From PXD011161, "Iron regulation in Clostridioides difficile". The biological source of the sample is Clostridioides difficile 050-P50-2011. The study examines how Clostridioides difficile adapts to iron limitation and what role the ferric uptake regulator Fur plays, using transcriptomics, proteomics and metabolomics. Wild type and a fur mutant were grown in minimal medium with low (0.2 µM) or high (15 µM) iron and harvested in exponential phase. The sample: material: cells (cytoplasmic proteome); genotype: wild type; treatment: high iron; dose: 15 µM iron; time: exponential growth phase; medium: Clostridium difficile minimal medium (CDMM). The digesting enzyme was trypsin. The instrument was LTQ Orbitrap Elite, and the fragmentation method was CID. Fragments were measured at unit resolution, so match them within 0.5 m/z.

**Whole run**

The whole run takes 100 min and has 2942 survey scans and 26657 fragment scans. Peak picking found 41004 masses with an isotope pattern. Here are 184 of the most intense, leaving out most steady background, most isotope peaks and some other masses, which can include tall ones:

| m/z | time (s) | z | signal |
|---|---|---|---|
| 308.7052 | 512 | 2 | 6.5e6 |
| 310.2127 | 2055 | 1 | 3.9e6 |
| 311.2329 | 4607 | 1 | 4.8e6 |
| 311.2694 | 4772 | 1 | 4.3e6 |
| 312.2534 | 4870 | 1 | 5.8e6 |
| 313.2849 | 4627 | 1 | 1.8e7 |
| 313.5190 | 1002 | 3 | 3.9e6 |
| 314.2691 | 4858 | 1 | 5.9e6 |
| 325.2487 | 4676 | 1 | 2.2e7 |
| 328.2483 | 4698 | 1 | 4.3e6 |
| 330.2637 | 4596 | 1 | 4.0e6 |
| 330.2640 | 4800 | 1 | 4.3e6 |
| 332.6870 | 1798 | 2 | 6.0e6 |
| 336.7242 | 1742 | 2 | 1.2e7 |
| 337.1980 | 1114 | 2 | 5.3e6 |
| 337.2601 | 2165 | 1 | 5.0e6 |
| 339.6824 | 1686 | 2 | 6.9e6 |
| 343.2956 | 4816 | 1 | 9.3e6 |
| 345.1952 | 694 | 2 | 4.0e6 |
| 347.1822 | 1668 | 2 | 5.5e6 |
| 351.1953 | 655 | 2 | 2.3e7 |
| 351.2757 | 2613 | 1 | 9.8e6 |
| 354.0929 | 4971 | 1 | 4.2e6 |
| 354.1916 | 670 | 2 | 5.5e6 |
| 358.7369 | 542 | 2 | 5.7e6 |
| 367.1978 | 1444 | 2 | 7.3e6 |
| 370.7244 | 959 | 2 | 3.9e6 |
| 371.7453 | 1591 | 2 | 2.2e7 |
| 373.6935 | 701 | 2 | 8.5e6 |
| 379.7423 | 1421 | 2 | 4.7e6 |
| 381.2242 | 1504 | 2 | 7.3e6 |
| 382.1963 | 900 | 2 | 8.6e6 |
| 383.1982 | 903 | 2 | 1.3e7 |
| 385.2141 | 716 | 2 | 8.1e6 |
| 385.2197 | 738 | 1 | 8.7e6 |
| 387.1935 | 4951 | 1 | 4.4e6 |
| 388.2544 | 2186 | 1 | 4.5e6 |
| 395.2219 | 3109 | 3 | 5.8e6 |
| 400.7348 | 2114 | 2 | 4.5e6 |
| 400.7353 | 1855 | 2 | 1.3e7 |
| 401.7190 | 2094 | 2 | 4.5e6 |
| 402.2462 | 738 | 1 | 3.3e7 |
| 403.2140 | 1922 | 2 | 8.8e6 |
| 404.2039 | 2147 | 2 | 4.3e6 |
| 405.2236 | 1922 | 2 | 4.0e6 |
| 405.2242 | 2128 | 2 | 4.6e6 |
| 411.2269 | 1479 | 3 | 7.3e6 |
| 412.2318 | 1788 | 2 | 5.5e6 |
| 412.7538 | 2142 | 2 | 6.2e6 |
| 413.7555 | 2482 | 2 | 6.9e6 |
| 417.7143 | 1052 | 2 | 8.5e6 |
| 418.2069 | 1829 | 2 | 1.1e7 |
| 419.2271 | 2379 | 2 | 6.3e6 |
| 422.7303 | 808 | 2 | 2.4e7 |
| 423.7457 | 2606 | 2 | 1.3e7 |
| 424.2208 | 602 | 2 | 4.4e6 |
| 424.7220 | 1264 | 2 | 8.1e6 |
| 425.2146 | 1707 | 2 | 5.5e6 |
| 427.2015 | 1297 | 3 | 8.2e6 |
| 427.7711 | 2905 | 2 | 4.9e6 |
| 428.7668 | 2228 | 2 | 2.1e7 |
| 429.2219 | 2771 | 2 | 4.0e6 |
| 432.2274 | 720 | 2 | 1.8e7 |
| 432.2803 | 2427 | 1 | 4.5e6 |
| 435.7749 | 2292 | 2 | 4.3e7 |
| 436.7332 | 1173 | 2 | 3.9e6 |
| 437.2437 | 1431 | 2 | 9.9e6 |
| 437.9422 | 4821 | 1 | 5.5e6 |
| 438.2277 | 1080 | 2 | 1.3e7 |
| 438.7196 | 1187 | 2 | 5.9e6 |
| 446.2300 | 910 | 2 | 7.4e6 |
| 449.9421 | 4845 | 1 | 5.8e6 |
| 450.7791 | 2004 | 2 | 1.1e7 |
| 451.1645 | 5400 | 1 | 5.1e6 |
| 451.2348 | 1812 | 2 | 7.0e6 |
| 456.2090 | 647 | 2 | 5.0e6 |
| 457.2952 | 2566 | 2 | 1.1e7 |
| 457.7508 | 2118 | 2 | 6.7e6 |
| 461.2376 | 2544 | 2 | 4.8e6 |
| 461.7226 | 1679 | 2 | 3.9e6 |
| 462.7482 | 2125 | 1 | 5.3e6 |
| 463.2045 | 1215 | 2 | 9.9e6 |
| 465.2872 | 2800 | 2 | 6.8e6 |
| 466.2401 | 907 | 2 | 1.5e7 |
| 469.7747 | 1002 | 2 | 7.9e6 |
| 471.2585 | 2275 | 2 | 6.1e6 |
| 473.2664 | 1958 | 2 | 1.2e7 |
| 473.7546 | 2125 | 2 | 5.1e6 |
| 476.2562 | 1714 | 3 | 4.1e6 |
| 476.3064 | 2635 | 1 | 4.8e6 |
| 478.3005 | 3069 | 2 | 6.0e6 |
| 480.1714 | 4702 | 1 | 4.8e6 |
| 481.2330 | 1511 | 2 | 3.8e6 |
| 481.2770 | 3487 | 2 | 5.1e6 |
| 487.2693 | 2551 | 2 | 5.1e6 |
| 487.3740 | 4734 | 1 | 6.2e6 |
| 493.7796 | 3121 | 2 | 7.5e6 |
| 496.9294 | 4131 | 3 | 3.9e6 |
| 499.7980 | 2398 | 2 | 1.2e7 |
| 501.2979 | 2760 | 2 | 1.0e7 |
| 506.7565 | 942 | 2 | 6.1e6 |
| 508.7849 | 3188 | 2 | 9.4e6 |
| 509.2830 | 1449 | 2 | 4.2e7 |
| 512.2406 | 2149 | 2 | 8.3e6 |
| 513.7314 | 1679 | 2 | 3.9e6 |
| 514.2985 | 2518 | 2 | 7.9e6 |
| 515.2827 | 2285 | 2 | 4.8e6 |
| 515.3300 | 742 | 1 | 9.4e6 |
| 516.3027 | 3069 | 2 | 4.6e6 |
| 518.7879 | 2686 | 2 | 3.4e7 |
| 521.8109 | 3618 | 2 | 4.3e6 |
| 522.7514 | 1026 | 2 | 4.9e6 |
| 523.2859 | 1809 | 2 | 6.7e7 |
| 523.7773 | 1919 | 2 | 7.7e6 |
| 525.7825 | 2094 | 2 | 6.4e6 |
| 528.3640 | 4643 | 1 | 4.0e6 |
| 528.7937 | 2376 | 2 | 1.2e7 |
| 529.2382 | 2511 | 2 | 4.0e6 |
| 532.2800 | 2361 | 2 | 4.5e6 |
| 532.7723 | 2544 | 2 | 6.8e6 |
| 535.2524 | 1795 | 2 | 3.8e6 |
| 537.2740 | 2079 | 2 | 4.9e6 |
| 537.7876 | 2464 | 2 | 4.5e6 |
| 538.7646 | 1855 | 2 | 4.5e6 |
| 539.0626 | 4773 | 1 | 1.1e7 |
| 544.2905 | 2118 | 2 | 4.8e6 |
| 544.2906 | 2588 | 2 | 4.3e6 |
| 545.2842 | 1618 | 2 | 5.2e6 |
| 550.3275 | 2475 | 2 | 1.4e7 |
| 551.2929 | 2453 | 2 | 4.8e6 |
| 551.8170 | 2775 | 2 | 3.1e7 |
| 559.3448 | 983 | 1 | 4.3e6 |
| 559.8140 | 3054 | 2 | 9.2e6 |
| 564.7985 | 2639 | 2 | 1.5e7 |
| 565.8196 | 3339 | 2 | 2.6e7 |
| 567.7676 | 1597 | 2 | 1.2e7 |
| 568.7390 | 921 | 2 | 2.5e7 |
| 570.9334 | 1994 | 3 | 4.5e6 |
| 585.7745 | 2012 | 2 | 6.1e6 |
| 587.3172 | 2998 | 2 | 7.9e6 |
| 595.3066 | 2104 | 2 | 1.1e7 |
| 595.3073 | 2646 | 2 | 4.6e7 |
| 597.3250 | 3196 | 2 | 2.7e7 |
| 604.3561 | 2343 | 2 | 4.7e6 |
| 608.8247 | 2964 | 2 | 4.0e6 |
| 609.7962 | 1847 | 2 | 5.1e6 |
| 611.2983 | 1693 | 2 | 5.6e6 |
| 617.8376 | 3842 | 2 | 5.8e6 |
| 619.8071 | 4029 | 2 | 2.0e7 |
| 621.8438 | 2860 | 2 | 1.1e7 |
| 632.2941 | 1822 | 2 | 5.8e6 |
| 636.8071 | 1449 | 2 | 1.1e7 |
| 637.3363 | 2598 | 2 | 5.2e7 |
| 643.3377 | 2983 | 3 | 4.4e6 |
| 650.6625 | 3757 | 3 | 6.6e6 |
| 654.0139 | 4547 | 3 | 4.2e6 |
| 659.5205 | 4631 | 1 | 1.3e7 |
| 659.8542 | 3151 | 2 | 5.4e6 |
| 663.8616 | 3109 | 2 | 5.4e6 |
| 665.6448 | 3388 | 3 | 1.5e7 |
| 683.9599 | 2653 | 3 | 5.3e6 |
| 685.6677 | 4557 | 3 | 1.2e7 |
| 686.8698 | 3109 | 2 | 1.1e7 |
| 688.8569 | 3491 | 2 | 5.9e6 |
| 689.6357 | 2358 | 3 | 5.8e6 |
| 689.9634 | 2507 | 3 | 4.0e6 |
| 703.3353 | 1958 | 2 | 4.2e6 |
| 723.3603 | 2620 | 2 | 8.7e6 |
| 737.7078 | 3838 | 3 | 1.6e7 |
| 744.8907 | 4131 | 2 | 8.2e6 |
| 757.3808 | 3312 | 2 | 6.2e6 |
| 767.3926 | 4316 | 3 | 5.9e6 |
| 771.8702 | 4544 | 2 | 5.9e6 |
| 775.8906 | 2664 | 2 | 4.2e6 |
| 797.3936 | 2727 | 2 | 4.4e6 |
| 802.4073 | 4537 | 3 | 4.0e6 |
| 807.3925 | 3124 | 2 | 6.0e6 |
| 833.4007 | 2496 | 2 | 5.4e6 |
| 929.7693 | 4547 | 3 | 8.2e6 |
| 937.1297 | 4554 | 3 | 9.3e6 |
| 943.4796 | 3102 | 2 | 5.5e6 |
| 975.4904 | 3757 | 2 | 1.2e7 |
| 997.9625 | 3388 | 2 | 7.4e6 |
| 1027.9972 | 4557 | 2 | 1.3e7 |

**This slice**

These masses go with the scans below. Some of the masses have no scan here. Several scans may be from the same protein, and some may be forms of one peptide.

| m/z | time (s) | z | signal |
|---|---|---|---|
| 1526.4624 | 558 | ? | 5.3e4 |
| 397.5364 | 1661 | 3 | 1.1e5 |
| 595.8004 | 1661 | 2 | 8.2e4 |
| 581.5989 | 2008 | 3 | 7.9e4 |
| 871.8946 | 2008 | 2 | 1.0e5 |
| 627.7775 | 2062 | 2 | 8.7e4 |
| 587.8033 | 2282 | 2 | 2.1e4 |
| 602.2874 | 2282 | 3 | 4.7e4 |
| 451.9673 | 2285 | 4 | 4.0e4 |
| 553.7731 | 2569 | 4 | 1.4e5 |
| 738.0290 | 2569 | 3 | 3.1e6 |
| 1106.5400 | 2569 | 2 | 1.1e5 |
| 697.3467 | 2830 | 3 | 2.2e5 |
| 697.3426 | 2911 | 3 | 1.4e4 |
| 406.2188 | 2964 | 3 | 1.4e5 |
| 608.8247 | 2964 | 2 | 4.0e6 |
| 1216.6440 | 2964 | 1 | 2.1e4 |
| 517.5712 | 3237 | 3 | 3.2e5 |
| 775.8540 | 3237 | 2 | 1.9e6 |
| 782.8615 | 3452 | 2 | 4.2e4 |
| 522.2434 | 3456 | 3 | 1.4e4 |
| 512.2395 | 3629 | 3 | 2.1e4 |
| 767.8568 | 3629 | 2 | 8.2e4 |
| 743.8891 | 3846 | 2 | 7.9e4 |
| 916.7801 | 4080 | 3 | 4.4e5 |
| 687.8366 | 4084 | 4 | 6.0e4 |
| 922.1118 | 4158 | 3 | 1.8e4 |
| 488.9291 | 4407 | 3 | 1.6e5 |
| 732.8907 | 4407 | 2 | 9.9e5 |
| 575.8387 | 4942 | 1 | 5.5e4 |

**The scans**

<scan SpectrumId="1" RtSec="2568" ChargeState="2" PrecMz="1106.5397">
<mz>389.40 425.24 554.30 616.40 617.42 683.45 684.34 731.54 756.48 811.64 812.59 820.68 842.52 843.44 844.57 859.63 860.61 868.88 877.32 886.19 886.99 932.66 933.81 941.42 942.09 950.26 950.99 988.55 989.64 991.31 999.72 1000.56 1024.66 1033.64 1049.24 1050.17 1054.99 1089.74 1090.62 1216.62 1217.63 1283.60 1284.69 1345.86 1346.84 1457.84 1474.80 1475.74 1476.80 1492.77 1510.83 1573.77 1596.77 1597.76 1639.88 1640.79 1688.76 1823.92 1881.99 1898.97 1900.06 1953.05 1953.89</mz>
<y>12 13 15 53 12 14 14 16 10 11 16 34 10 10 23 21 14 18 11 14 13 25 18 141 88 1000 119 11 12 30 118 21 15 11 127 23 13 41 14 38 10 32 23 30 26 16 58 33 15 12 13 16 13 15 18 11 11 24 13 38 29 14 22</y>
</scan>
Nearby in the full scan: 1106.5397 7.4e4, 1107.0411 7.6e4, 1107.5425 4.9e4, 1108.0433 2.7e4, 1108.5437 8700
Plausible peptides:
- DVVPNNVEENNEQDKVEIK: 0.99
Protein: Sporulation protein (CD630_27170, Q183F0)
Ions assigned: 616.40 -> y5, 617.42 -> y5 13C, 731.54 -> y6, 844.57 -> y14^2, 859.63 -> y7, 860.61 -> y7 13C, 941.42 -> y16-H2O^2 or y16-NH3^2, 950.26 -> y16^2, 988.55 -> y8, 999.72 -> y17^2, 1049.24 -> y18^2, 1216.62 -> y10, 1217.63 -> y10 13C, 1345.86 -> y11, 1346.84 -> y11 13C, 1474.80 -> y12, 1475.74 -> y12 13C, 1596.77 -> b14, 1597.76 -> b14 13C, 1823.92 -> b16, 1898.97 -> y16, 1900.06 -> y16 13C

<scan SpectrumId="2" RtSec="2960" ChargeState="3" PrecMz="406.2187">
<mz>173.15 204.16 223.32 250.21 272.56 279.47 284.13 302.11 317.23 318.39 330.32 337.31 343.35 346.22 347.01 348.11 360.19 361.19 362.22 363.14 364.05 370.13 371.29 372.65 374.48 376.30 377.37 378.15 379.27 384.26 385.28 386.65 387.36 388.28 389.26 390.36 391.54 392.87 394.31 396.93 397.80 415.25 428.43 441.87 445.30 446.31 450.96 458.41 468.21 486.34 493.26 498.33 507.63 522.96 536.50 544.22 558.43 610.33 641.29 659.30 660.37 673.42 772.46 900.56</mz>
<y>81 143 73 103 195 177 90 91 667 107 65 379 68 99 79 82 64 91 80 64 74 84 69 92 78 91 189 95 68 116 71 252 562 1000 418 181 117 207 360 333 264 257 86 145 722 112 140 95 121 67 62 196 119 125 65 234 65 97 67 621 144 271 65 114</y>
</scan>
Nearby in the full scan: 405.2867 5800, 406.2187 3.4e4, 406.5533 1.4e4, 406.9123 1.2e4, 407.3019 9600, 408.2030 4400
Plausible peptides:
- ATEIEDLQLGK: 0.99
Protein: Sporulation protein (CD630_27170, Q183F0)
Ions assigned: 173.15 -> b2, 204.16 -> y2, 223.32 -> y4^2, 272.56 -> b5^2, 284.13 -> b3-H2O, 302.11 -> b3, 317.23 -> y3, 330.32 -> b6^2, 337.31 -> y6^2, 386.65 -> b7^2, 392.87 -> y7-H2O^2, 415.25 -> b4, 441.87 -> b8-H2O^2, 445.30 -> y4, 446.31 -> y4 13C, 450.96 -> b8^2, 458.41 -> y8^2, 498.33 -> b9-H2O^2, 522.96 -> y9^2, 544.22 -> b5, 558.43 -> y5, 641.29 -> b6-H2O, 659.30 -> b6, 660.37 -> b6 13C, 673.42 -> y6, 772.46 -> b7, 900.56 -> b8

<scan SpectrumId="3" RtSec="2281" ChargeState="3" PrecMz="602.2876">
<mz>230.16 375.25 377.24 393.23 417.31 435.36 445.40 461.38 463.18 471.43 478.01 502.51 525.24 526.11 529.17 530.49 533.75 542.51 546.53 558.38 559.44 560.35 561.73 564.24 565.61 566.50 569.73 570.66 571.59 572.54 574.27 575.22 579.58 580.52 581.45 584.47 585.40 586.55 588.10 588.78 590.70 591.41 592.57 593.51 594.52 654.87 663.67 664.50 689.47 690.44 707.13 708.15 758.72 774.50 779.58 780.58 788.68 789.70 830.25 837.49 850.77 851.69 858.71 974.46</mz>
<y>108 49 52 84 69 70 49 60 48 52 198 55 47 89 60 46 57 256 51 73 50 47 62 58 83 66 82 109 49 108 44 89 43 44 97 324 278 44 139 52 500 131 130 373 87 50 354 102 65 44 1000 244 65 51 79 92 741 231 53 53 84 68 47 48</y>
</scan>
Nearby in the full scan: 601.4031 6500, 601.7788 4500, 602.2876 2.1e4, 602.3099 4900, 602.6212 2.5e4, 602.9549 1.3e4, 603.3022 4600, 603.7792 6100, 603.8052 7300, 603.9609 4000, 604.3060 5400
Plausible peptides:
- DNYSELENHEIASKR: 0.98
Protein: Sporulation protein (CD630_27170, Q183F0)
Ions assigned: 230.16 -> b2, 393.23 -> b3, 461.38 -> y4, 463.18 -> b4-NH3, 478.01 -> y8^2, 526.11 -> y13^3, 542.51 -> y9^2, 574.27 -> y5, 663.67 -> y11^2, 707.13 -> y12^2, 788.68 -> y13^2

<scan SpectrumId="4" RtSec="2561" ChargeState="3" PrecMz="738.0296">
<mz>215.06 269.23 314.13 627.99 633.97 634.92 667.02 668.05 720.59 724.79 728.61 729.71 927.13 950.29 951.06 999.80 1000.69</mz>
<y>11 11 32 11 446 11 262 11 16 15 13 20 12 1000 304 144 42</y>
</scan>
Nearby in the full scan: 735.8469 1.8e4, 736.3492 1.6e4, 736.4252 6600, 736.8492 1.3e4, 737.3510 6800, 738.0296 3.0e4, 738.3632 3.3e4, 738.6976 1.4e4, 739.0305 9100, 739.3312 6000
Plausible peptides:
- DVVPNNVEENNEQDKVEIK: 0.60
- something else: 0.40
Protein: Sporulation protein (CD630_27170, Q183F0), if the peptide is right
Ions assigned: 215.06 -> b2, 314.13 -> b3, 633.97 -> y16^3, 667.02 -> y17^3, 950.29 -> y16^2, 999.80 -> y17^2

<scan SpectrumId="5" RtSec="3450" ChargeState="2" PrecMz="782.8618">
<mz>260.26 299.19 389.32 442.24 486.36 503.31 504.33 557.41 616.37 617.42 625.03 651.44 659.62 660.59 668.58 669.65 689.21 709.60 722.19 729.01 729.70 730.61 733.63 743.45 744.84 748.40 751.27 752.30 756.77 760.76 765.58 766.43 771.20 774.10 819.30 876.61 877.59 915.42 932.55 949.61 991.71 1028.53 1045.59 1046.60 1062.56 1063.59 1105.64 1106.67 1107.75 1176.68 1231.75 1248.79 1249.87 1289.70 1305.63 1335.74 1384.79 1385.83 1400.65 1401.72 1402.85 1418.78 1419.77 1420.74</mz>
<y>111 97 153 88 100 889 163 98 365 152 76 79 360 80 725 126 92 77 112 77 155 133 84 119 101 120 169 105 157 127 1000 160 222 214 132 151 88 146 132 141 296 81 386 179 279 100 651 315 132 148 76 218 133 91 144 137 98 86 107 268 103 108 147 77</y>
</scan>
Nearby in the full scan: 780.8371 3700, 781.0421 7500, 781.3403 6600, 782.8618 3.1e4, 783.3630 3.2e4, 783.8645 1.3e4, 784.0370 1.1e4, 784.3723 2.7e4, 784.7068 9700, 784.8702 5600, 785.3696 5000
Plausible peptides:
- DNSE(me)NDM(ox)LLNEIK: 0.90
Protein: Sporulation protein (CD630_27170, Q183F0)
Ions assigned: 260.26 -> y2, 299.19 -> b3-H2O, 389.32 -> y3, 442.24 -> b4-H2O, 486.36 -> y4-NH3, 503.31 -> y4, 504.33 -> y4 13C, 557.41 -> b5-NH3, 616.37 -> y5, 617.42 -> y5 13C, 625.03 -> y10^2, 659.62 -> y11-H2O^2, 668.58 -> y11^2, 689.21 -> b6, 729.70 -> y6, 774.10 -> parent-H2O^2, 819.30 -> b7-NH3, 876.61 -> y7, 877.59 -> y7 13C, 932.55 -> b8-NH3, 949.61 -> b8, 991.71 -> y8, 1045.59 -> b9-NH3, 1046.60 -> b9-NH3 13C, 1062.56 -> b9, 1063.59 -> b9 13C, 1105.64 -> y9, 1106.67 -> y9 13C, 1176.68 -> b10, 1231.75 -> y10-NH3, 1248.79 -> y10, 1249.87 -> y10 13C, 1305.63 -> b11, 1335.74 -> y11, 1400.65 -> b12-H2O, 1401.72 -> b12-NH3, 1402.85 -> b12-NH3 13C, 1418.78 -> b12

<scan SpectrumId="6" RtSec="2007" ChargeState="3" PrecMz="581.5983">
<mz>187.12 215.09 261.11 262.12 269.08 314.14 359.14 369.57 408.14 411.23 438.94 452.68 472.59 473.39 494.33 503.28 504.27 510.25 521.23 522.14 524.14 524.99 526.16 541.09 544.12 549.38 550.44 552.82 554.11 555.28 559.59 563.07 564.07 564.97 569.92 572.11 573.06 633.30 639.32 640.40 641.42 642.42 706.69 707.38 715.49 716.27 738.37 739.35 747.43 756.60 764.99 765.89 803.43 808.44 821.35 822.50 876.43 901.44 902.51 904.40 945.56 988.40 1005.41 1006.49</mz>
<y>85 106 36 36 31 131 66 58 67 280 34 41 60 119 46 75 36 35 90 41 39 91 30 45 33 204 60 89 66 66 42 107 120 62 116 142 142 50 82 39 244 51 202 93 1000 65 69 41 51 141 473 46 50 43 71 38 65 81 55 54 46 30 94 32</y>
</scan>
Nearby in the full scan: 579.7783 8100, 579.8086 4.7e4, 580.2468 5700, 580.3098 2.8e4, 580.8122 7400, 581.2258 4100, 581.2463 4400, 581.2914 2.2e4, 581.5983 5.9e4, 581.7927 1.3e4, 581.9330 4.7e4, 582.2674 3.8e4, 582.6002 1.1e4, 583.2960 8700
Against scan 1, this peptide measures about 469.29 Da lighter. Moved by the same mass, divided by the ion's charge: that scan's y6 to 262.12 (y2 here), y10 to 747.43 (y6 here), y11 to 876.43 (y7 here), y12 to 1005.41 (y8 here), y16^2 to 715.49 (y12^2 here).
Plausible peptides:
- DVVPNNVEENNEQDK: 0.99
Protein: Sporulation protein (CD630_27170, Q183F0)
Ions assigned: 187.12 -> a2, 215.09 -> b2, 262.12 -> y2, 314.14 -> b3, 411.23 -> b4, 503.28 -> y8^2, 552.82 -> y9^2, 633.30 -> y5, 639.32 -> b6, 640.40 -> b6 13C, 715.49 -> y12^2, 738.37 -> b7, 739.35 -> b7 13C, 747.43 -> y6, 764.99 -> y13^2, 876.43 -> y7, 988.40 -> y8-NH3, 1005.41 -> y8, 1006.49 -> y8 13C

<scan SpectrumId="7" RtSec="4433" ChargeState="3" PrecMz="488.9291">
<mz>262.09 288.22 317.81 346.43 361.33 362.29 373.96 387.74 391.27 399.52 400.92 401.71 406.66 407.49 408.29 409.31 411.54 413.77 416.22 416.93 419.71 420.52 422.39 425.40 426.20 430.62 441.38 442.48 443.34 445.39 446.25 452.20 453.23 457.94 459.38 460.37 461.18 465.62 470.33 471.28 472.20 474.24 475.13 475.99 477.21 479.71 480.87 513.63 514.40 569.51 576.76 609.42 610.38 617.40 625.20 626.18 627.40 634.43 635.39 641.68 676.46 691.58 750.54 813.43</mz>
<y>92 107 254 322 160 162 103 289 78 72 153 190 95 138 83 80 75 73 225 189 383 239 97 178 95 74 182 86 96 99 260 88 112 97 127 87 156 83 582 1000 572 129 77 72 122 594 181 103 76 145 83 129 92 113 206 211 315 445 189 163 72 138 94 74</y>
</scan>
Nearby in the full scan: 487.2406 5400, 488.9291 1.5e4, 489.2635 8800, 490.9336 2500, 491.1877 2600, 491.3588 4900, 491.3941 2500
Plausible peptides:
- LTIIGEFGPENFK: 0.99
Protein: Sporulation protein (CD630_27170, Q183F0)
Ions assigned: 346.43 -> y6^2, 387.74 -> b7^2, 391.27 -> y3-NH3, 416.22 -> b8^2, 419.71 -> y7^2, 441.38 -> b4, 569.51 -> y10^2, 626.18 -> y11^2, 627.40 -> b6, 634.43 -> y5, 635.39 -> y5 13C, 676.46 -> y12^2, 813.43 -> b8-H2O

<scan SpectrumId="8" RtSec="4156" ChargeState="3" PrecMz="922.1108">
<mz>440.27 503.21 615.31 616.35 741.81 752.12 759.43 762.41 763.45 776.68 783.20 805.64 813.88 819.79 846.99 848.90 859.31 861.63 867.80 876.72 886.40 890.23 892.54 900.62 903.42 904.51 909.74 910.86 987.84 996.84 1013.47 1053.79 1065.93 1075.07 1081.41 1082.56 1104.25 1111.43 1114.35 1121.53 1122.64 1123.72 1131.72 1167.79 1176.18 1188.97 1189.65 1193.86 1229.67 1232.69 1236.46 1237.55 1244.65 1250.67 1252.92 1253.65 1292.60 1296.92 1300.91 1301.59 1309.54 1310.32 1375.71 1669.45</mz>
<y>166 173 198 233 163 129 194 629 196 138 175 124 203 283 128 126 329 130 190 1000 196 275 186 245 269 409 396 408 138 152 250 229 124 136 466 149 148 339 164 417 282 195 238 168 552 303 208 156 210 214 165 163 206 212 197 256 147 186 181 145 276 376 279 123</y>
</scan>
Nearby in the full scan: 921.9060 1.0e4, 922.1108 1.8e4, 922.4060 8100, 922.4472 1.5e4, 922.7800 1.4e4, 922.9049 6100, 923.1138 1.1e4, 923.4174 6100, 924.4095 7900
Compared with scan 2, this peptide measures about 1547.68 Da heavier. Moved by the same mass, divided by the ion's charge: scan 2's y4^2 to 996.84 (y17^2 here), y6^2 to 1111.43 (y19^2 here), y9^2 to 1296.92 (y22^2 here).
Plausible peptides:
- ATEIEDLQLGKDNSENDM(diox)LLNEIK: 0.85
- something else: 0.15
Protein: Sporulation protein (CD630_27170, Q183F0)
Ions assigned: 503.21 -> y4, 616.35 -> y5, 876.72 -> y15^2, 892.54 -> y7, 996.84 -> y17^2, 1013.47 -> b9, 1053.79 -> y18^2, 1065.93 -> b19-H2O^2, 1075.07 -> b19^2, 1111.43 -> y19^2, 1121.53 -> y9, 1122.64 -> y9 13C, 1131.72 -> b20^2, 1188.97 -> b21^2, 1250.67 -> y10, 1252.92 -> b22^2, 1296.92 -> y22^2, 1309.54 -> b23^2

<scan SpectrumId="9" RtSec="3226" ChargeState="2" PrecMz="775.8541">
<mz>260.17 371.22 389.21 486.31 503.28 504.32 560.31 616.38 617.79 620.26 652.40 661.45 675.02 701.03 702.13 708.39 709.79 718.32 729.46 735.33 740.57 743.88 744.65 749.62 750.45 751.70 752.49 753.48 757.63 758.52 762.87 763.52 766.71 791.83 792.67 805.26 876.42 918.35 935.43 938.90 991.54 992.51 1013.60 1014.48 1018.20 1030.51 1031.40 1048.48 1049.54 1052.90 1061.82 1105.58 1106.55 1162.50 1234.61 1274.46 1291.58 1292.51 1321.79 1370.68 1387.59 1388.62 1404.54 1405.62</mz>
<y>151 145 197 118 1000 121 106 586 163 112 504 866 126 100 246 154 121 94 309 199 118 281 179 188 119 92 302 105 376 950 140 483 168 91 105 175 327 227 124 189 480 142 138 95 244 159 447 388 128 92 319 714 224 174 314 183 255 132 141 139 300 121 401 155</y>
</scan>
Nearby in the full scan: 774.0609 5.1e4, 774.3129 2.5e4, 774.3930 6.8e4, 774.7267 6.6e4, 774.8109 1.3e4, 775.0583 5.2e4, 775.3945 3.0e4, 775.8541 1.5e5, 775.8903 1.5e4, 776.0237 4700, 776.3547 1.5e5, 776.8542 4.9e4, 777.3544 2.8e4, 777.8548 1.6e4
Relative to scan 5, this peptide measures about 14.02 Da lighter. Shared peaks include scan 5's y2, y3, y4, y5, y6, y7, y8 and y9. Shifted by that mass: that scan's b8 to 935.43, b9 to 1048.48, b10 to 1162.50, b11 to 1291.58, b12 to 1404.54.
Plausible peptides:
- DNSENDM(ox)LLNEIK: 0.99
Protein: Sporulation protein (CD630_27170, Q183F0)
Ions assigned: 260.17 -> y2, 371.22 -> y3-H2O, 389.21 -> y3, 486.31 -> y4-NH3, 503.28 -> y4, 504.32 -> y4 13C, 560.31 -> b5, 616.38 -> y5, 617.79 -> y10^2, 661.45 -> y11^2, 718.32 -> y12^2, 729.46 -> y6, 766.71 -> parent-H2O^2, 805.26 -> b7-NH3, 876.42 -> y7, 918.35 -> b8-NH3, 935.43 -> b8, 991.54 -> y8, 992.51 -> y8 13C, 1030.51 -> b9-H2O, 1031.40 -> b9-NH3, 1048.48 -> b9, 1049.54 -> b9 13C, 1105.58 -> y9, 1106.55 -> y9 13C, 1162.50 -> b10, 1234.61 -> y10, 1274.46 -> b11-NH3, 1291.58 -> b11, 1292.51 -> b11 13C, 1321.79 -> y11, 1387.59 -> b12-NH3, 1388.62 -> b12-NH3 13C, 1404.54 -> b12, 1405.62 -> b12 13C

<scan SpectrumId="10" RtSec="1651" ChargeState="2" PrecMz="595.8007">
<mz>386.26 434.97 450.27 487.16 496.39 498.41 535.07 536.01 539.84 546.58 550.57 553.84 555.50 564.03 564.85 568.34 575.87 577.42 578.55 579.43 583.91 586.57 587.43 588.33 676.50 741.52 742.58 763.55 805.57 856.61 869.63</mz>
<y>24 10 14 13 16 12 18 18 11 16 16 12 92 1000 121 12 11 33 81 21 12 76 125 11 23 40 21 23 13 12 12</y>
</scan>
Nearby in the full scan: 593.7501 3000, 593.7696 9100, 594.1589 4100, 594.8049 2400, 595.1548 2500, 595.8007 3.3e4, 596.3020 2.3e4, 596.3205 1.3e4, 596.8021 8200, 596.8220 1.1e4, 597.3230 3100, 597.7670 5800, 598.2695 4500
Plausible peptides:
- NRDLIEGAM(ox)R: 0.90
Protein: Sporulation protein (CD630_27170, Q183F0)
Ions assigned: 386.26 -> b3, 741.52 -> b6, 742.58 -> b6 13C

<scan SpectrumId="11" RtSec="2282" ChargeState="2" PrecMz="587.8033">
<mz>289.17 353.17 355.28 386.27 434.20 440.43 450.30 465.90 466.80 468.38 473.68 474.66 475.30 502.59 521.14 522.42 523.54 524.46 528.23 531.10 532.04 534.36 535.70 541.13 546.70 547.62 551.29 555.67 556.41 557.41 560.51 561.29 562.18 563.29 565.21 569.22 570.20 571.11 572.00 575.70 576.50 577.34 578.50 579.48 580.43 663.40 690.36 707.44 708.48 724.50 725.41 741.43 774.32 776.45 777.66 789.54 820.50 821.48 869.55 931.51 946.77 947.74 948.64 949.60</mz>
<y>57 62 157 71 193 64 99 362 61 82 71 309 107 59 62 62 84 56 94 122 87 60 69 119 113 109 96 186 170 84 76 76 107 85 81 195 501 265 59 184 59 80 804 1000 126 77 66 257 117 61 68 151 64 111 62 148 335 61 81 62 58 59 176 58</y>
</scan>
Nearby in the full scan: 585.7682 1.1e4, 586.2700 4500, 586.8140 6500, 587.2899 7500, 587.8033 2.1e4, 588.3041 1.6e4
Plausible peptides:
- NRDLIEGAMR: 0.95
Protein: Sporulation protein (CD630_27170, Q183F0)
Ions assigned: 289.17 -> y2-NH3, 386.27 -> b3, 434.20 -> y4, 531.10 -> y9^2, 578.50 -> parent-H2O^2, 724.50 -> b6-NH3, 741.43 -> b6, 789.54 -> y7, 869.55 -> b8

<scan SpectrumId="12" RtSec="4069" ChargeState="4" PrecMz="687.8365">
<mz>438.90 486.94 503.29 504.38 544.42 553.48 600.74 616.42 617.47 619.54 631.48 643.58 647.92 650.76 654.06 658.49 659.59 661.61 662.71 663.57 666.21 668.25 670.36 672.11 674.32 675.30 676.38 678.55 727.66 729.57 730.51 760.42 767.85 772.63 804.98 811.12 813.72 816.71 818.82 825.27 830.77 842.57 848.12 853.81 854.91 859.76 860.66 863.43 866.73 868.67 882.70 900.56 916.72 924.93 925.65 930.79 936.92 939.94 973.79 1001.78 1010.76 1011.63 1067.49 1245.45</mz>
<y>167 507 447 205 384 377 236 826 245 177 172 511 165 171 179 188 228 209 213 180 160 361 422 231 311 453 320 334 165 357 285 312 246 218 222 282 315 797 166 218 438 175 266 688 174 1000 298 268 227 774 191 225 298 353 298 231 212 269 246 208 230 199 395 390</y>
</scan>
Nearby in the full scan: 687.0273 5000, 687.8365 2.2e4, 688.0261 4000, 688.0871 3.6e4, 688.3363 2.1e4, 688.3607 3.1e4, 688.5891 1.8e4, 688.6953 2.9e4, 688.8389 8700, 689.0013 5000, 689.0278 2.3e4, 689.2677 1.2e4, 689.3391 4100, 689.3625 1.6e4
Against scan 9, the neutral mass is about 1197.62 Da heavier. Shared peaks include scan 9's y4, y5, y6 and y11^2.
Plausible peptides:
- ATEIEDLQLGKDNSENDM(ox)LLNEIK: 0.99
Protein: Sporulation protein (CD630_27170, Q183F0)
Ions assigned: 503.29 -> y4, 504.38 -> y4 13C, 544.42 -> b5, 553.48 -> y9^2, 616.42 -> y5, 617.47 -> y5 13C, 661.61 -> y11^2, 729.57 -> y6, 772.63 -> b7, 816.71 -> y21^3, 868.67 -> y15^2, 900.56 -> b8, 924.93 -> y16^2, 936.92 -> b17^2, 1010.76 -> b18^2, 1067.49 -> b19^2, 1245.45 -> b22^2

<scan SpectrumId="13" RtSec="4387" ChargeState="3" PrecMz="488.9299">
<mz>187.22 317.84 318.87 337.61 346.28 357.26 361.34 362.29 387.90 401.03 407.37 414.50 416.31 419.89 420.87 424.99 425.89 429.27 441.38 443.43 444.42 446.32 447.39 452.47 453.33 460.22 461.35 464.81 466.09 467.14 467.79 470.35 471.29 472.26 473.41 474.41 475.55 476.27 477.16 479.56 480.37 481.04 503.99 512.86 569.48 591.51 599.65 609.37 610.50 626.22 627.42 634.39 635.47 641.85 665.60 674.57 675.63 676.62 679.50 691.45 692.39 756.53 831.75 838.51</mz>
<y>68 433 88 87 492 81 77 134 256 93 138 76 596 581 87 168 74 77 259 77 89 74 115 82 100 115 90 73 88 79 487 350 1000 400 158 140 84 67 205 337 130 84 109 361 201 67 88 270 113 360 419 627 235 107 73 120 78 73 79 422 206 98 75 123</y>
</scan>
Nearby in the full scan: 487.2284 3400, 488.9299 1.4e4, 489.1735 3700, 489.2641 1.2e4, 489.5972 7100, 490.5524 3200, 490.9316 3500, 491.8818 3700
The same precursor as scan 7. Recurring here: that scan's b6, b7^2, b8^2, y5, y6^2, y7^2, y10^2 and y11^2.
Plausible peptides:
- LTIIGEFGPENFK: 0.99
Protein: Sporulation protein (CD630_27170, Q183F0)
Ions assigned: 187.22 -> a2, 317.84 -> y5^2, 346.28 -> y6^2, 387.90 -> b7^2, 407.37 -> b8-H2O^2, 416.31 -> b8^2, 419.89 -> y7^2, 441.38 -> b4, 464.81 -> b9^2, 512.86 -> y9^2, 569.48 -> y10^2, 626.22 -> y11^2, 627.42 -> b6, 634.39 -> y5, 635.47 -> y5 13C, 691.45 -> y6, 692.39 -> y6 13C, 756.53 -> b7-H2O, 831.75 -> b8, 838.51 -> y7

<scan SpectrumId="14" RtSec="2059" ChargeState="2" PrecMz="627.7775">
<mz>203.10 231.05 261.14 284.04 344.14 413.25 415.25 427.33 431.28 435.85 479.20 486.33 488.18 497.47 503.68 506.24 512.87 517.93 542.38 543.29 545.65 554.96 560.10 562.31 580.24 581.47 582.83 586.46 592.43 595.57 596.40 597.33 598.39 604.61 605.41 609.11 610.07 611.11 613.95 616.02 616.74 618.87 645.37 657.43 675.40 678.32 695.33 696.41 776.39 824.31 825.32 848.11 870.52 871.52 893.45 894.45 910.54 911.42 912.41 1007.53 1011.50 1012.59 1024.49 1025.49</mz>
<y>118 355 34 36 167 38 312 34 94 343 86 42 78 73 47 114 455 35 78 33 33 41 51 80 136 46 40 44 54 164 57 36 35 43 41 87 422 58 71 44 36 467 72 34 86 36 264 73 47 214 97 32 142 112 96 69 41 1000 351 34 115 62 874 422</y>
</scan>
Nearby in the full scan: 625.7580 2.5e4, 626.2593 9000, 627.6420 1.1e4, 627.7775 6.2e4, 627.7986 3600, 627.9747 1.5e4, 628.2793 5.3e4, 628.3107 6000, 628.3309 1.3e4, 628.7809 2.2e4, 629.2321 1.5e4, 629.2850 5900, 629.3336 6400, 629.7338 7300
Plausible peptides:
- TEISEDTW(diox)NK: 0.90
Protein: Sporulation protein (CD630_27170, Q183F0)
Ions assigned: 203.10 -> a2, 231.05 -> b2, 261.14 -> y2, 344.14 -> b3, 413.25 -> b4-H2O, 431.28 -> b4, 479.20 -> y3, 512.87 -> y8^2, 542.38 -> b5-H2O, 543.29 -> b5-H2O 13C, 562.31 -> y4-H2O, 580.24 -> y4, 618.87 -> parent-H2O^2, 657.43 -> b6-H2O, 675.40 -> b6, 678.32 -> y5-NH3, 695.33 -> y5, 696.41 -> y5 13C, 776.39 -> b7, 824.31 -> y6, 825.32 -> y6 13C, 893.45 -> y7-H2O, 911.42 -> y7, 912.41 -> y7 13C, 1007.53 -> y8-NH3, 1024.49 -> y8, 1025.49 -> y8 13C

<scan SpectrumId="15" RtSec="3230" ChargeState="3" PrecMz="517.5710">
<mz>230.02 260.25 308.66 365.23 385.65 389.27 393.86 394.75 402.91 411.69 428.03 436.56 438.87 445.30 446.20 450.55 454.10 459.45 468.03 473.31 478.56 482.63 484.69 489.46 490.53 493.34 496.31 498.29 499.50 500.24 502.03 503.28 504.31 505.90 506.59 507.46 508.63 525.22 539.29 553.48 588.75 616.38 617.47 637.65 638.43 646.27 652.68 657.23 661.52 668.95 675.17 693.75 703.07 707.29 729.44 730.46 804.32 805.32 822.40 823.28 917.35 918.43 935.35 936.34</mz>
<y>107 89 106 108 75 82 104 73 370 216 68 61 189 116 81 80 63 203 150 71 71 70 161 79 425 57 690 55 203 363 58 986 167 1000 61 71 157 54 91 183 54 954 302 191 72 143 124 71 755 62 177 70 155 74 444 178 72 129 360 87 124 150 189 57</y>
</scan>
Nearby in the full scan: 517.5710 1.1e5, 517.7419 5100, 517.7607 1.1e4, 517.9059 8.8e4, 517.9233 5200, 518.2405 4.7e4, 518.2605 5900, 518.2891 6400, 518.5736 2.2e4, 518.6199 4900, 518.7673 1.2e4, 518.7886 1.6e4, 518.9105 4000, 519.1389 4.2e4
Same neutral mass as scan 9, at another charge and at about the same time. The peaks in common include that scan's b8, y2, y3, y4, y5, y6 and y11^2.
Plausible peptides:
- DNSENDM(ox)LLNEIK: 0.99
Protein: Sporulation protein (CD630_27170, Q183F0)
Ions assigned: 230.02 -> b2, 260.25 -> y2, 308.66 -> y5^2, 365.23 -> y6^2, 389.27 -> y3, 402.91 -> b7-H2O^2, 411.69 -> b7^2, 438.87 -> y7^2, 468.03 -> b8^2, 496.31 -> y8^2, 503.28 -> y4, 504.31 -> y4 13C, 553.48 -> y9^2, 616.38 -> y5, 617.47 -> y5 13C, 646.27 -> b11^2, 657.23 -> b6-H2O, 661.52 -> y11^2, 675.17 -> b6, 693.75 -> b12-H2O^2, 703.07 -> b12^2, 729.44 -> y6, 730.46 -> y6 13C, 804.32 -> b7-H2O, 822.40 -> b7, 823.28 -> b7 13C, 917.35 -> b8-H2O, 935.35 -> b8, 936.34 -> b8 13C

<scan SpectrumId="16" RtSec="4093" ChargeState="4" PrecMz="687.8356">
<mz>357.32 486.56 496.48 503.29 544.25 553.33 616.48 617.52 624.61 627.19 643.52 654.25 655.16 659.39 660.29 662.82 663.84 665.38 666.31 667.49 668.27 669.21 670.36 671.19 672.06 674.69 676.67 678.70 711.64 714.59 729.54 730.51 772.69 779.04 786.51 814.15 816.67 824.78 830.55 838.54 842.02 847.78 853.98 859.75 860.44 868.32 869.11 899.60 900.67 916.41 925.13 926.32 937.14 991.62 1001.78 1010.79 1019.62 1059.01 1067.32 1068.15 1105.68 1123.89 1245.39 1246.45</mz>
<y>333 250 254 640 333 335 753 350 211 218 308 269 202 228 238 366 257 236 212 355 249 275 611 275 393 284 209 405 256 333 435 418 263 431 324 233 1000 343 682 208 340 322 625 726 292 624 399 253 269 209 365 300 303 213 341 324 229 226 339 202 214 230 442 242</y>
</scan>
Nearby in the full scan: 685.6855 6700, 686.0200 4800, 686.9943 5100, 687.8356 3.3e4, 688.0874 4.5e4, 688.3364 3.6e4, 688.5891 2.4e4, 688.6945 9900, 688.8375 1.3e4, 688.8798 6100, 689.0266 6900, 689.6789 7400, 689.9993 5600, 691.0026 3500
The same precursor as scan 12 and at about the same time. The peaks in common include scan 12's b19^2, b22^2, y4, y5, y6, y15^2, y16^2 and y21^3.
Plausible peptides:
- ATEIEDLQLGKDNSENDM(ox)LLNEIK: 0.99
Protein: Sporulation protein (CD630_27170, Q183F0)
Ions assigned: 496.48 -> y8^2, 503.29 -> y4, 544.25 -> b5, 616.48 -> y5, 617.52 -> y5 13C, 659.39 -> b6, 714.59 -> b13^2, 729.54 -> y6, 779.04 -> y20^3, 816.67 -> y21^3, 868.32 -> y15^2, 900.67 -> b8, 925.13 -> y16^2, 937.14 -> b17^2, 991.62 -> y8, 1010.79 -> b18^2, 1067.32 -> b19^2, 1105.68 -> y9, 1123.89 -> b20^2, 1245.39 -> b22^2

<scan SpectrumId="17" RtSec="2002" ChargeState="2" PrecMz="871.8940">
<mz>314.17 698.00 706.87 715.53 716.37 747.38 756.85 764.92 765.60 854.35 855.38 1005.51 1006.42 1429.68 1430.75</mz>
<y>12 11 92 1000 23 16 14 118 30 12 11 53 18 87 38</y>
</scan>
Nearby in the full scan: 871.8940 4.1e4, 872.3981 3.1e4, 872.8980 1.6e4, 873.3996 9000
The same neutral mass as scan 6, at another charge and at about the same time. The peaks in common include scan 6's b3, y6, y8, y12^2 and y13^2.
Plausible peptides:
- DVVPNNVEENNEQDK: 0.90
Protein: Sporulation protein (CD630_27170, Q183F0)
Ions assigned: 314.17 -> b3, 715.53 -> y12^2, 747.38 -> y6, 764.92 -> y13^2, 1005.51 -> y8, 1006.42 -> y8 13C, 1429.68 -> y12, 1430.75 -> y12 13C

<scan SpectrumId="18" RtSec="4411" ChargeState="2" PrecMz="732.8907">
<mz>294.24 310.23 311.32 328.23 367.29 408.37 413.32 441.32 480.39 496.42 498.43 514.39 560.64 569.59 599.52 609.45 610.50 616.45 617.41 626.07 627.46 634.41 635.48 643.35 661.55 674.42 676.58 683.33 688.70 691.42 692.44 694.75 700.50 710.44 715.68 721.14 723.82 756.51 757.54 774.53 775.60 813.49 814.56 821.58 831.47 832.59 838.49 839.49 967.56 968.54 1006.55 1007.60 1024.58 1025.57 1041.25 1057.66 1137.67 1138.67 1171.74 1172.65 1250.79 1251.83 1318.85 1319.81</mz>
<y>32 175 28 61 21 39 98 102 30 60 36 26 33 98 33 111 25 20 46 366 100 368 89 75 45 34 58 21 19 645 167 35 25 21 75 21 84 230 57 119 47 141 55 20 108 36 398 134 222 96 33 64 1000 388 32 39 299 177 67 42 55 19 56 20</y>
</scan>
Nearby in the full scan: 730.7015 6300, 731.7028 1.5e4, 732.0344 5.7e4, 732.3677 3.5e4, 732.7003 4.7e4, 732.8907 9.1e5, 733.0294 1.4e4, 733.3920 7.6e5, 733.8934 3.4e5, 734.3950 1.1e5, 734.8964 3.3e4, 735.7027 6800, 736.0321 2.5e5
The same neutral mass as scan 13, in a different charge state and at about the same time. The peaks in common include that scan's b4, b6, b8, y5, y6, y7, y10^2 and y11^2.
Plausible peptides:
- LTIIGEFGPENFK: 0.99
Protein: Sporulation protein (CD630_27170, Q183F0)
Ions assigned: 294.24 -> y2, 310.23 -> b3-H2O, 328.23 -> b3, 408.37 -> y3, 413.32 -> a4, 441.32 -> b4, 480.39 -> b5-H2O, 498.43 -> b5, 569.59 -> y10^2, 599.52 -> a6, 609.45 -> b6-H2O, 610.50 -> b6-H2O 13C, 616.45 -> y5-H2O, 617.41 -> y5-NH3, 626.07 -> y11^2, 627.46 -> b6, 634.41 -> y5, 635.48 -> y5 13C, 674.42 -> y6-NH3, 676.58 -> y12^2, 691.42 -> y6, 692.44 -> y6 13C, 723.82 -> parent-H2O^2, 756.51 -> b7-H2O, 757.54 -> b7-H2O 13C, 774.53 -> b7, 775.60 -> b7 13C, 813.49 -> b8-H2O, 831.47 -> b8, 832.59 -> b8 13C, 838.49 -> y7, 839.49 -> y7 13C, 967.56 -> y8, 968.54 -> y8 13C, 1006.55 -> y9-H2O, 1007.60 -> y9-NH3, 1024.58 -> y9, 1025.57 -> y9 13C, 1057.66 -> b10, 1137.67 -> y10, 1138.67 -> y10 13C, 1171.74 -> b11, 1172.65 -> b11 13C, 1250.79 -> y11, 1251.83 -> y11 13C, 1318.85 -> b12, 1319.81 -> b12 13C

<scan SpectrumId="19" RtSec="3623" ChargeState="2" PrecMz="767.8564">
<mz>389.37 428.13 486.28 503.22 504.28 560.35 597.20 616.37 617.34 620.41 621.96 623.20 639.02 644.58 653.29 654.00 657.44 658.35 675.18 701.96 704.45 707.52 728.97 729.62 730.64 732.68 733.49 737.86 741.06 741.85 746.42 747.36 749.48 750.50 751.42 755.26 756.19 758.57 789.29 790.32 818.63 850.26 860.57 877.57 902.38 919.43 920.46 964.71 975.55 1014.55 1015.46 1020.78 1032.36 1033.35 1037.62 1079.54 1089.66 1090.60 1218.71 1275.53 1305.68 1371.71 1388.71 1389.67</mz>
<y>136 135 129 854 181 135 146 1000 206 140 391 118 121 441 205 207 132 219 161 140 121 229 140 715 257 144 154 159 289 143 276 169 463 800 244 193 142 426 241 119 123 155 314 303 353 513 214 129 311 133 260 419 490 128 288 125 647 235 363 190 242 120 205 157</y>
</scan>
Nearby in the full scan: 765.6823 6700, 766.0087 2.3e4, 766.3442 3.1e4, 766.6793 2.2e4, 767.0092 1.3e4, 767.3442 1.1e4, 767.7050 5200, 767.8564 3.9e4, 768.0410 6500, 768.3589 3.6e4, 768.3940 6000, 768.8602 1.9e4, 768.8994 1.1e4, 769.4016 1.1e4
Relative to scan 15, the neutral mass is about 15.99 Da lighter. Recurring here: scan 15's b6, y3, y4, y5 and y6. Shifted by that mass: that scan's b8 to 919.43.
Plausible peptides:
- DNSENDMLLNEIK: 0.99
Protein: Sporulation protein (CD630_27170, Q183F0)
Ions assigned: 389.37 -> y3, 428.13 -> b4-H2O, 486.28 -> y4-NH3, 503.22 -> y4, 504.28 -> y4 13C, 560.35 -> b5, 616.37 -> y5, 617.34 -> y5 13C, 675.18 -> b6, 729.62 -> y6, 730.64 -> y6 13C, 758.57 -> parent-H2O^2, 789.29 -> b7-NH3, 790.32 -> b7-NH3 13C, 860.57 -> y7, 902.38 -> b8-NH3, 919.43 -> b8, 920.46 -> b8 13C, 975.55 -> y8, 1014.55 -> b9-H2O, 1015.46 -> b9-NH3, 1032.36 -> b9, 1033.35 -> b9 13C, 1089.66 -> y9, 1090.60 -> y9 13C, 1218.71 -> y10, 1275.53 -> b11, 1305.68 -> y11, 1371.71 -> b12-NH3, 1388.71 -> b12, 1389.67 -> b12 13C

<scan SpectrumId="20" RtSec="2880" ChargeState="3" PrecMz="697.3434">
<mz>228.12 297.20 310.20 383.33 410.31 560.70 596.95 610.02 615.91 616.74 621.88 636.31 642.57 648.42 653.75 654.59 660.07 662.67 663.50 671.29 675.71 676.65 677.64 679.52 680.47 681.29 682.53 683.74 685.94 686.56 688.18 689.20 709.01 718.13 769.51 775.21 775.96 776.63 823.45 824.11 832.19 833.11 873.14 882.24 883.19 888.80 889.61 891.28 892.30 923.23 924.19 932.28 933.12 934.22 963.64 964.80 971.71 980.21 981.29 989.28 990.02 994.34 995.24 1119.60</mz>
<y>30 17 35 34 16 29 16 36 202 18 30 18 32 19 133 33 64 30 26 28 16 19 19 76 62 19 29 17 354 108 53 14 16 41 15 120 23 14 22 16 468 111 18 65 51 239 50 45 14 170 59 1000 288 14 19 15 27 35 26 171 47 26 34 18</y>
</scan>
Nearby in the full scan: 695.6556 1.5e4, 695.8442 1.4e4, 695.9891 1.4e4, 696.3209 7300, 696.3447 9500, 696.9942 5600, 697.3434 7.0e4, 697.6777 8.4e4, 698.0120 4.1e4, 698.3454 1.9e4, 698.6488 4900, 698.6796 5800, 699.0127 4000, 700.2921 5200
Plausible peptides:
- LNSLNNESVSQTIHNEYK: 0.99
Protein: Sporulation protein (CD630_27170, Q183F0)
Ions assigned: 228.12 -> b2, 310.20 -> y2, 610.02 -> y10^2, 615.91 -> y16-H2O^3, 653.75 -> y11^2 or y17-H2O^3, 718.13 -> y12^2, 775.21 -> y13^2, 832.19 -> y14^2, 888.80 -> y15^2, 923.23 -> y16-H2O^2, 932.28 -> y16^2, 989.28 -> y17^2

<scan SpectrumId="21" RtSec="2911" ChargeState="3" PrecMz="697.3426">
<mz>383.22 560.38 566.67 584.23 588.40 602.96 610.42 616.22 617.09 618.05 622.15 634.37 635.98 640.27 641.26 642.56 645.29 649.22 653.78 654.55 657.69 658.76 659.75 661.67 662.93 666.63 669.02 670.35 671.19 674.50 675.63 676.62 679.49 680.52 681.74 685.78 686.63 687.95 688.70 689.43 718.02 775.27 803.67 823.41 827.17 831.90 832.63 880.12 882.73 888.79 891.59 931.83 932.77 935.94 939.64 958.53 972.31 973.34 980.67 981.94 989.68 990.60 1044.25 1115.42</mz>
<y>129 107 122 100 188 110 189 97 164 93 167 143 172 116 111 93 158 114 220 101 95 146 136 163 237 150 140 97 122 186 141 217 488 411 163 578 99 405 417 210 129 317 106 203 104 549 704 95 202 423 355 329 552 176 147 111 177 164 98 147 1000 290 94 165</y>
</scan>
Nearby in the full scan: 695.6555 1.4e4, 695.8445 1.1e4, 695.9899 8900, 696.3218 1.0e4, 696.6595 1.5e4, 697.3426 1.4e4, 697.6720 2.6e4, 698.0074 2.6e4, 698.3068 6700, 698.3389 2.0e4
Same precursor as scan 20. Shared peaks include that scan's y12^2, y13^2, y14^2, y15^2 and y16^2.
Plausible peptides:
- LNSLNNESVSQTIHNEYK: 0.99
Protein: Sporulation protein (CD630_27170, Q183F0)
Ions assigned: 560.38 -> y9^2, 718.02 -> y12^2, 775.27 -> y13^2, 831.90 -> y14^2, 888.79 -> y15^2, 931.83 -> y16^2

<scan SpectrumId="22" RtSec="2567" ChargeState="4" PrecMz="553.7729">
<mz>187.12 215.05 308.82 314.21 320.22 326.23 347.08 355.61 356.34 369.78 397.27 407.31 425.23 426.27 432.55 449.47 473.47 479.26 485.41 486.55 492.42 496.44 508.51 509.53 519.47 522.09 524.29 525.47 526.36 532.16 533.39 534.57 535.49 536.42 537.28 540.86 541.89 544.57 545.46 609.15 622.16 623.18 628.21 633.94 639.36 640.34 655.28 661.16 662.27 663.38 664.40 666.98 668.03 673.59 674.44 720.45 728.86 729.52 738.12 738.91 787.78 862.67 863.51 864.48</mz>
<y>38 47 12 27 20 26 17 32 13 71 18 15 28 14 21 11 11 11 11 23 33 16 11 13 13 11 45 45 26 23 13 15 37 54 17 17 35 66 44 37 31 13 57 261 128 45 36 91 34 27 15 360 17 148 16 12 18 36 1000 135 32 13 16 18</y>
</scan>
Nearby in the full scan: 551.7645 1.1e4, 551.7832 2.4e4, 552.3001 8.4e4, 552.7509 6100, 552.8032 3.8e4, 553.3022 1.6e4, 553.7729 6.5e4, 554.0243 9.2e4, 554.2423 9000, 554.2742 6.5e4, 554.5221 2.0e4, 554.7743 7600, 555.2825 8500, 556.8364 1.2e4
Against scan 6, this peptide measures about 469.29 Da heavier. Shared peaks include that scan's b2, b3 and b6. Moved by the same mass, divided by the ion's charge: scan 6's y8^2 to 738.12 (y12^2 here).
Plausible peptides:
- DVVPNNVEENNEQDKVEIK: 0.99
Protein: Sporulation protein (CD630_27170, Q183F0)
Ions assigned: 187.12 -> a2, 215.05 -> b2, 314.21 -> b3, 633.94 -> y16^3, 639.36 -> b6, 640.34 -> b6 13C, 661.16 -> y17-NH3^3 or y17-H2O^3, 666.98 -> y17^3, 673.59 -> y11^2, 738.12 -> y12^2

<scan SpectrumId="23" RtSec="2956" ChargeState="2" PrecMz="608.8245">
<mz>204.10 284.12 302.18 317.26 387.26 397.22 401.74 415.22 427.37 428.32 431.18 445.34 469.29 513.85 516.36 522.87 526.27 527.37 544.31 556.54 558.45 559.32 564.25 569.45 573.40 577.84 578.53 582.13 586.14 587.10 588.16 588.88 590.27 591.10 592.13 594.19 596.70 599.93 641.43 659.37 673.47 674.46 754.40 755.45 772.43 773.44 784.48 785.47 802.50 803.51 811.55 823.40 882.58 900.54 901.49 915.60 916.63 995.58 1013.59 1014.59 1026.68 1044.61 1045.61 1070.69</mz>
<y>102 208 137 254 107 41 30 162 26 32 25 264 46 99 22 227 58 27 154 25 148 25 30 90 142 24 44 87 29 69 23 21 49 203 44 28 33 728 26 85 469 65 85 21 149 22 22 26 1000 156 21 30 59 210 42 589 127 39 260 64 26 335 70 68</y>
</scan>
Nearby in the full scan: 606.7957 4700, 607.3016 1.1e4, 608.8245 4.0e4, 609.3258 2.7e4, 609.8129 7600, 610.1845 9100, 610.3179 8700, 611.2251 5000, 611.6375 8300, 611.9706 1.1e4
The same neutral mass as scan 2, in a different charge state and at about the same time. Shared peaks include that scan's b7, b8, y2, y3, y4, y5, y6 and y9^2.
Plausible peptides:
- ATEIEDLQLGK: 0.99
Protein: Sporulation protein (CD630_27170, Q183F0)
Ions assigned: 204.10 -> y2, 284.12 -> b3-H2O, 302.18 -> b3, 317.26 -> y3, 387.26 -> a4, 397.22 -> b4-H2O, 401.74 -> y7^2, 415.22 -> b4, 427.37 -> y4-H2O, 428.32 -> y4-NH3, 445.34 -> y4, 513.85 -> y9-H2O^2, 516.36 -> a5, 522.87 -> y9^2, 526.27 -> b5-H2O, 527.37 -> b5-H2O 13C, 544.31 -> b5, 558.45 -> y5, 559.32 -> y5 13C, 573.40 -> y10^2, 599.93 -> parent-H2O^2, 641.43 -> b6-H2O, 659.37 -> b6, 673.47 -> y6, 674.46 -> y6 13C, 754.40 -> b7-H2O, 755.45 -> b7-H2O 13C, 772.43 -> b7, 773.44 -> b7 13C, 784.48 -> y7-H2O, 785.47 -> y7-NH3, 802.50 -> y7, 803.51 -> y7 13C, 882.58 -> b8-H2O, 900.54 -> b8, 901.49 -> b8 13C, 915.60 -> y8, 916.63 -> y8 13C, 995.58 -> b9-H2O, 1013.59 -> b9, 1014.59 -> b9 13C, 1026.68 -> y9-H2O, 1044.61 -> y9, 1045.61 -> y9 13C, 1070.69 -> b10

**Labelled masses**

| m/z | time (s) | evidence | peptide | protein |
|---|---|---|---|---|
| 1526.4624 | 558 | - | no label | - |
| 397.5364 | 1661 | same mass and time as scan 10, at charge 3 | NRDLIEGAM(ox)R | Sporulation protein (Q183F0) |
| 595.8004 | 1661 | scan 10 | NRDLIEGAM(ox)R | Sporulation protein (Q183F0) |
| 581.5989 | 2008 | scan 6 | DVVPNNVEENNEQDK | Sporulation protein (Q183F0) |
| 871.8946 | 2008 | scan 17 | DVVPNNVEENNEQDK | Sporulation protein (Q183F0) |
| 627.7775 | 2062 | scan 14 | TEISEDTW(diox)NK | Sporulation protein (Q183F0) |
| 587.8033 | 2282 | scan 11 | NRDLIEGAMR | Sporulation protein (Q183F0) |
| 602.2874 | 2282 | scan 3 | DNYSELENHEIASKR | Sporulation protein (Q183F0) |
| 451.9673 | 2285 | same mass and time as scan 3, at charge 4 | DNYSELENHEIASKR | Sporulation protein (Q183F0) |
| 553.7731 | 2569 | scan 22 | DVVPNNVEENNEQDKVEIK | Sporulation protein (Q183F0) |
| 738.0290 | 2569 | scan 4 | DVVPNNVEENNEQDKVEIK (uncertain) | Sporulation protein (Q183F0), if the peptide is right |
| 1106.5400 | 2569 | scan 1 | DVVPNNVEENNEQDKVEIK | Sporulation protein (Q183F0) |
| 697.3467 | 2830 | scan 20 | LNSLNNESVSQTIHNEYK | Sporulation protein (Q183F0) |
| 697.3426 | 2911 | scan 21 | LNSLNNESVSQTIHNEYK | Sporulation protein (Q183F0) |
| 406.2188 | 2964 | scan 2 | ATEIEDLQLGK | Sporulation protein (Q183F0) |
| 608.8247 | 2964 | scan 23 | ATEIEDLQLGK | Sporulation protein (Q183F0) |
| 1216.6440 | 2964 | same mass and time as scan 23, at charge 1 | ATEIEDLQLGK | Sporulation protein (Q183F0) |
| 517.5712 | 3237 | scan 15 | DNSENDM(ox)LLNEIK | Sporulation protein (Q183F0) |
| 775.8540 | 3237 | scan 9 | DNSENDM(ox)LLNEIK | Sporulation protein (Q183F0) |
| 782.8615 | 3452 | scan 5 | DNSE(me)NDM(ox)LLNEIK | Sporulation protein (Q183F0) |
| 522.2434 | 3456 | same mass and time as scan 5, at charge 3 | DNSE(me)NDM(ox)LLNEIK | Sporulation protein (Q183F0) |
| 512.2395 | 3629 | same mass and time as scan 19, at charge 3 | DNSENDMLLNEIK | Sporulation protein (Q183F0) |
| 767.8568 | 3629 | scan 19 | DNSENDMLLNEIK | Sporulation protein (Q183F0) |
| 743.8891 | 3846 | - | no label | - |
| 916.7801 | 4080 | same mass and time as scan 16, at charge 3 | ATEIEDLQLGKDNSENDM(ox)LLNEIK | Sporulation protein (Q183F0) |
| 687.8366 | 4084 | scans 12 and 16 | ATEIEDLQLGKDNSENDM(ox)LLNEIK | Sporulation protein (Q183F0) |
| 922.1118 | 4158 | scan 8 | ATEIEDLQLGKDNSENDM(diox)LLNEIK | Sporulation protein (Q183F0) |
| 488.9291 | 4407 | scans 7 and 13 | LTIIGEFGPENFK | Sporulation protein (Q183F0) |
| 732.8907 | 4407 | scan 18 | LTIIGEFGPENFK | Sporulation protein (Q183F0) |
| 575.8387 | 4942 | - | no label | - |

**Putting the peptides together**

- Scans 1, 2, 3, 5, 6, 7, 8, 9, 10, 11, 12, 13, 14, 15, 16, 17, 18, 19, 20, 21, 22 and 23: 10 peptides of Sporulation protein (CD630_27170, Q183F0). These scans cover residues 196-238, 259-276, 314-336, 347-356 and 363-377 of its 847 residues. Scan 4 may belong here too.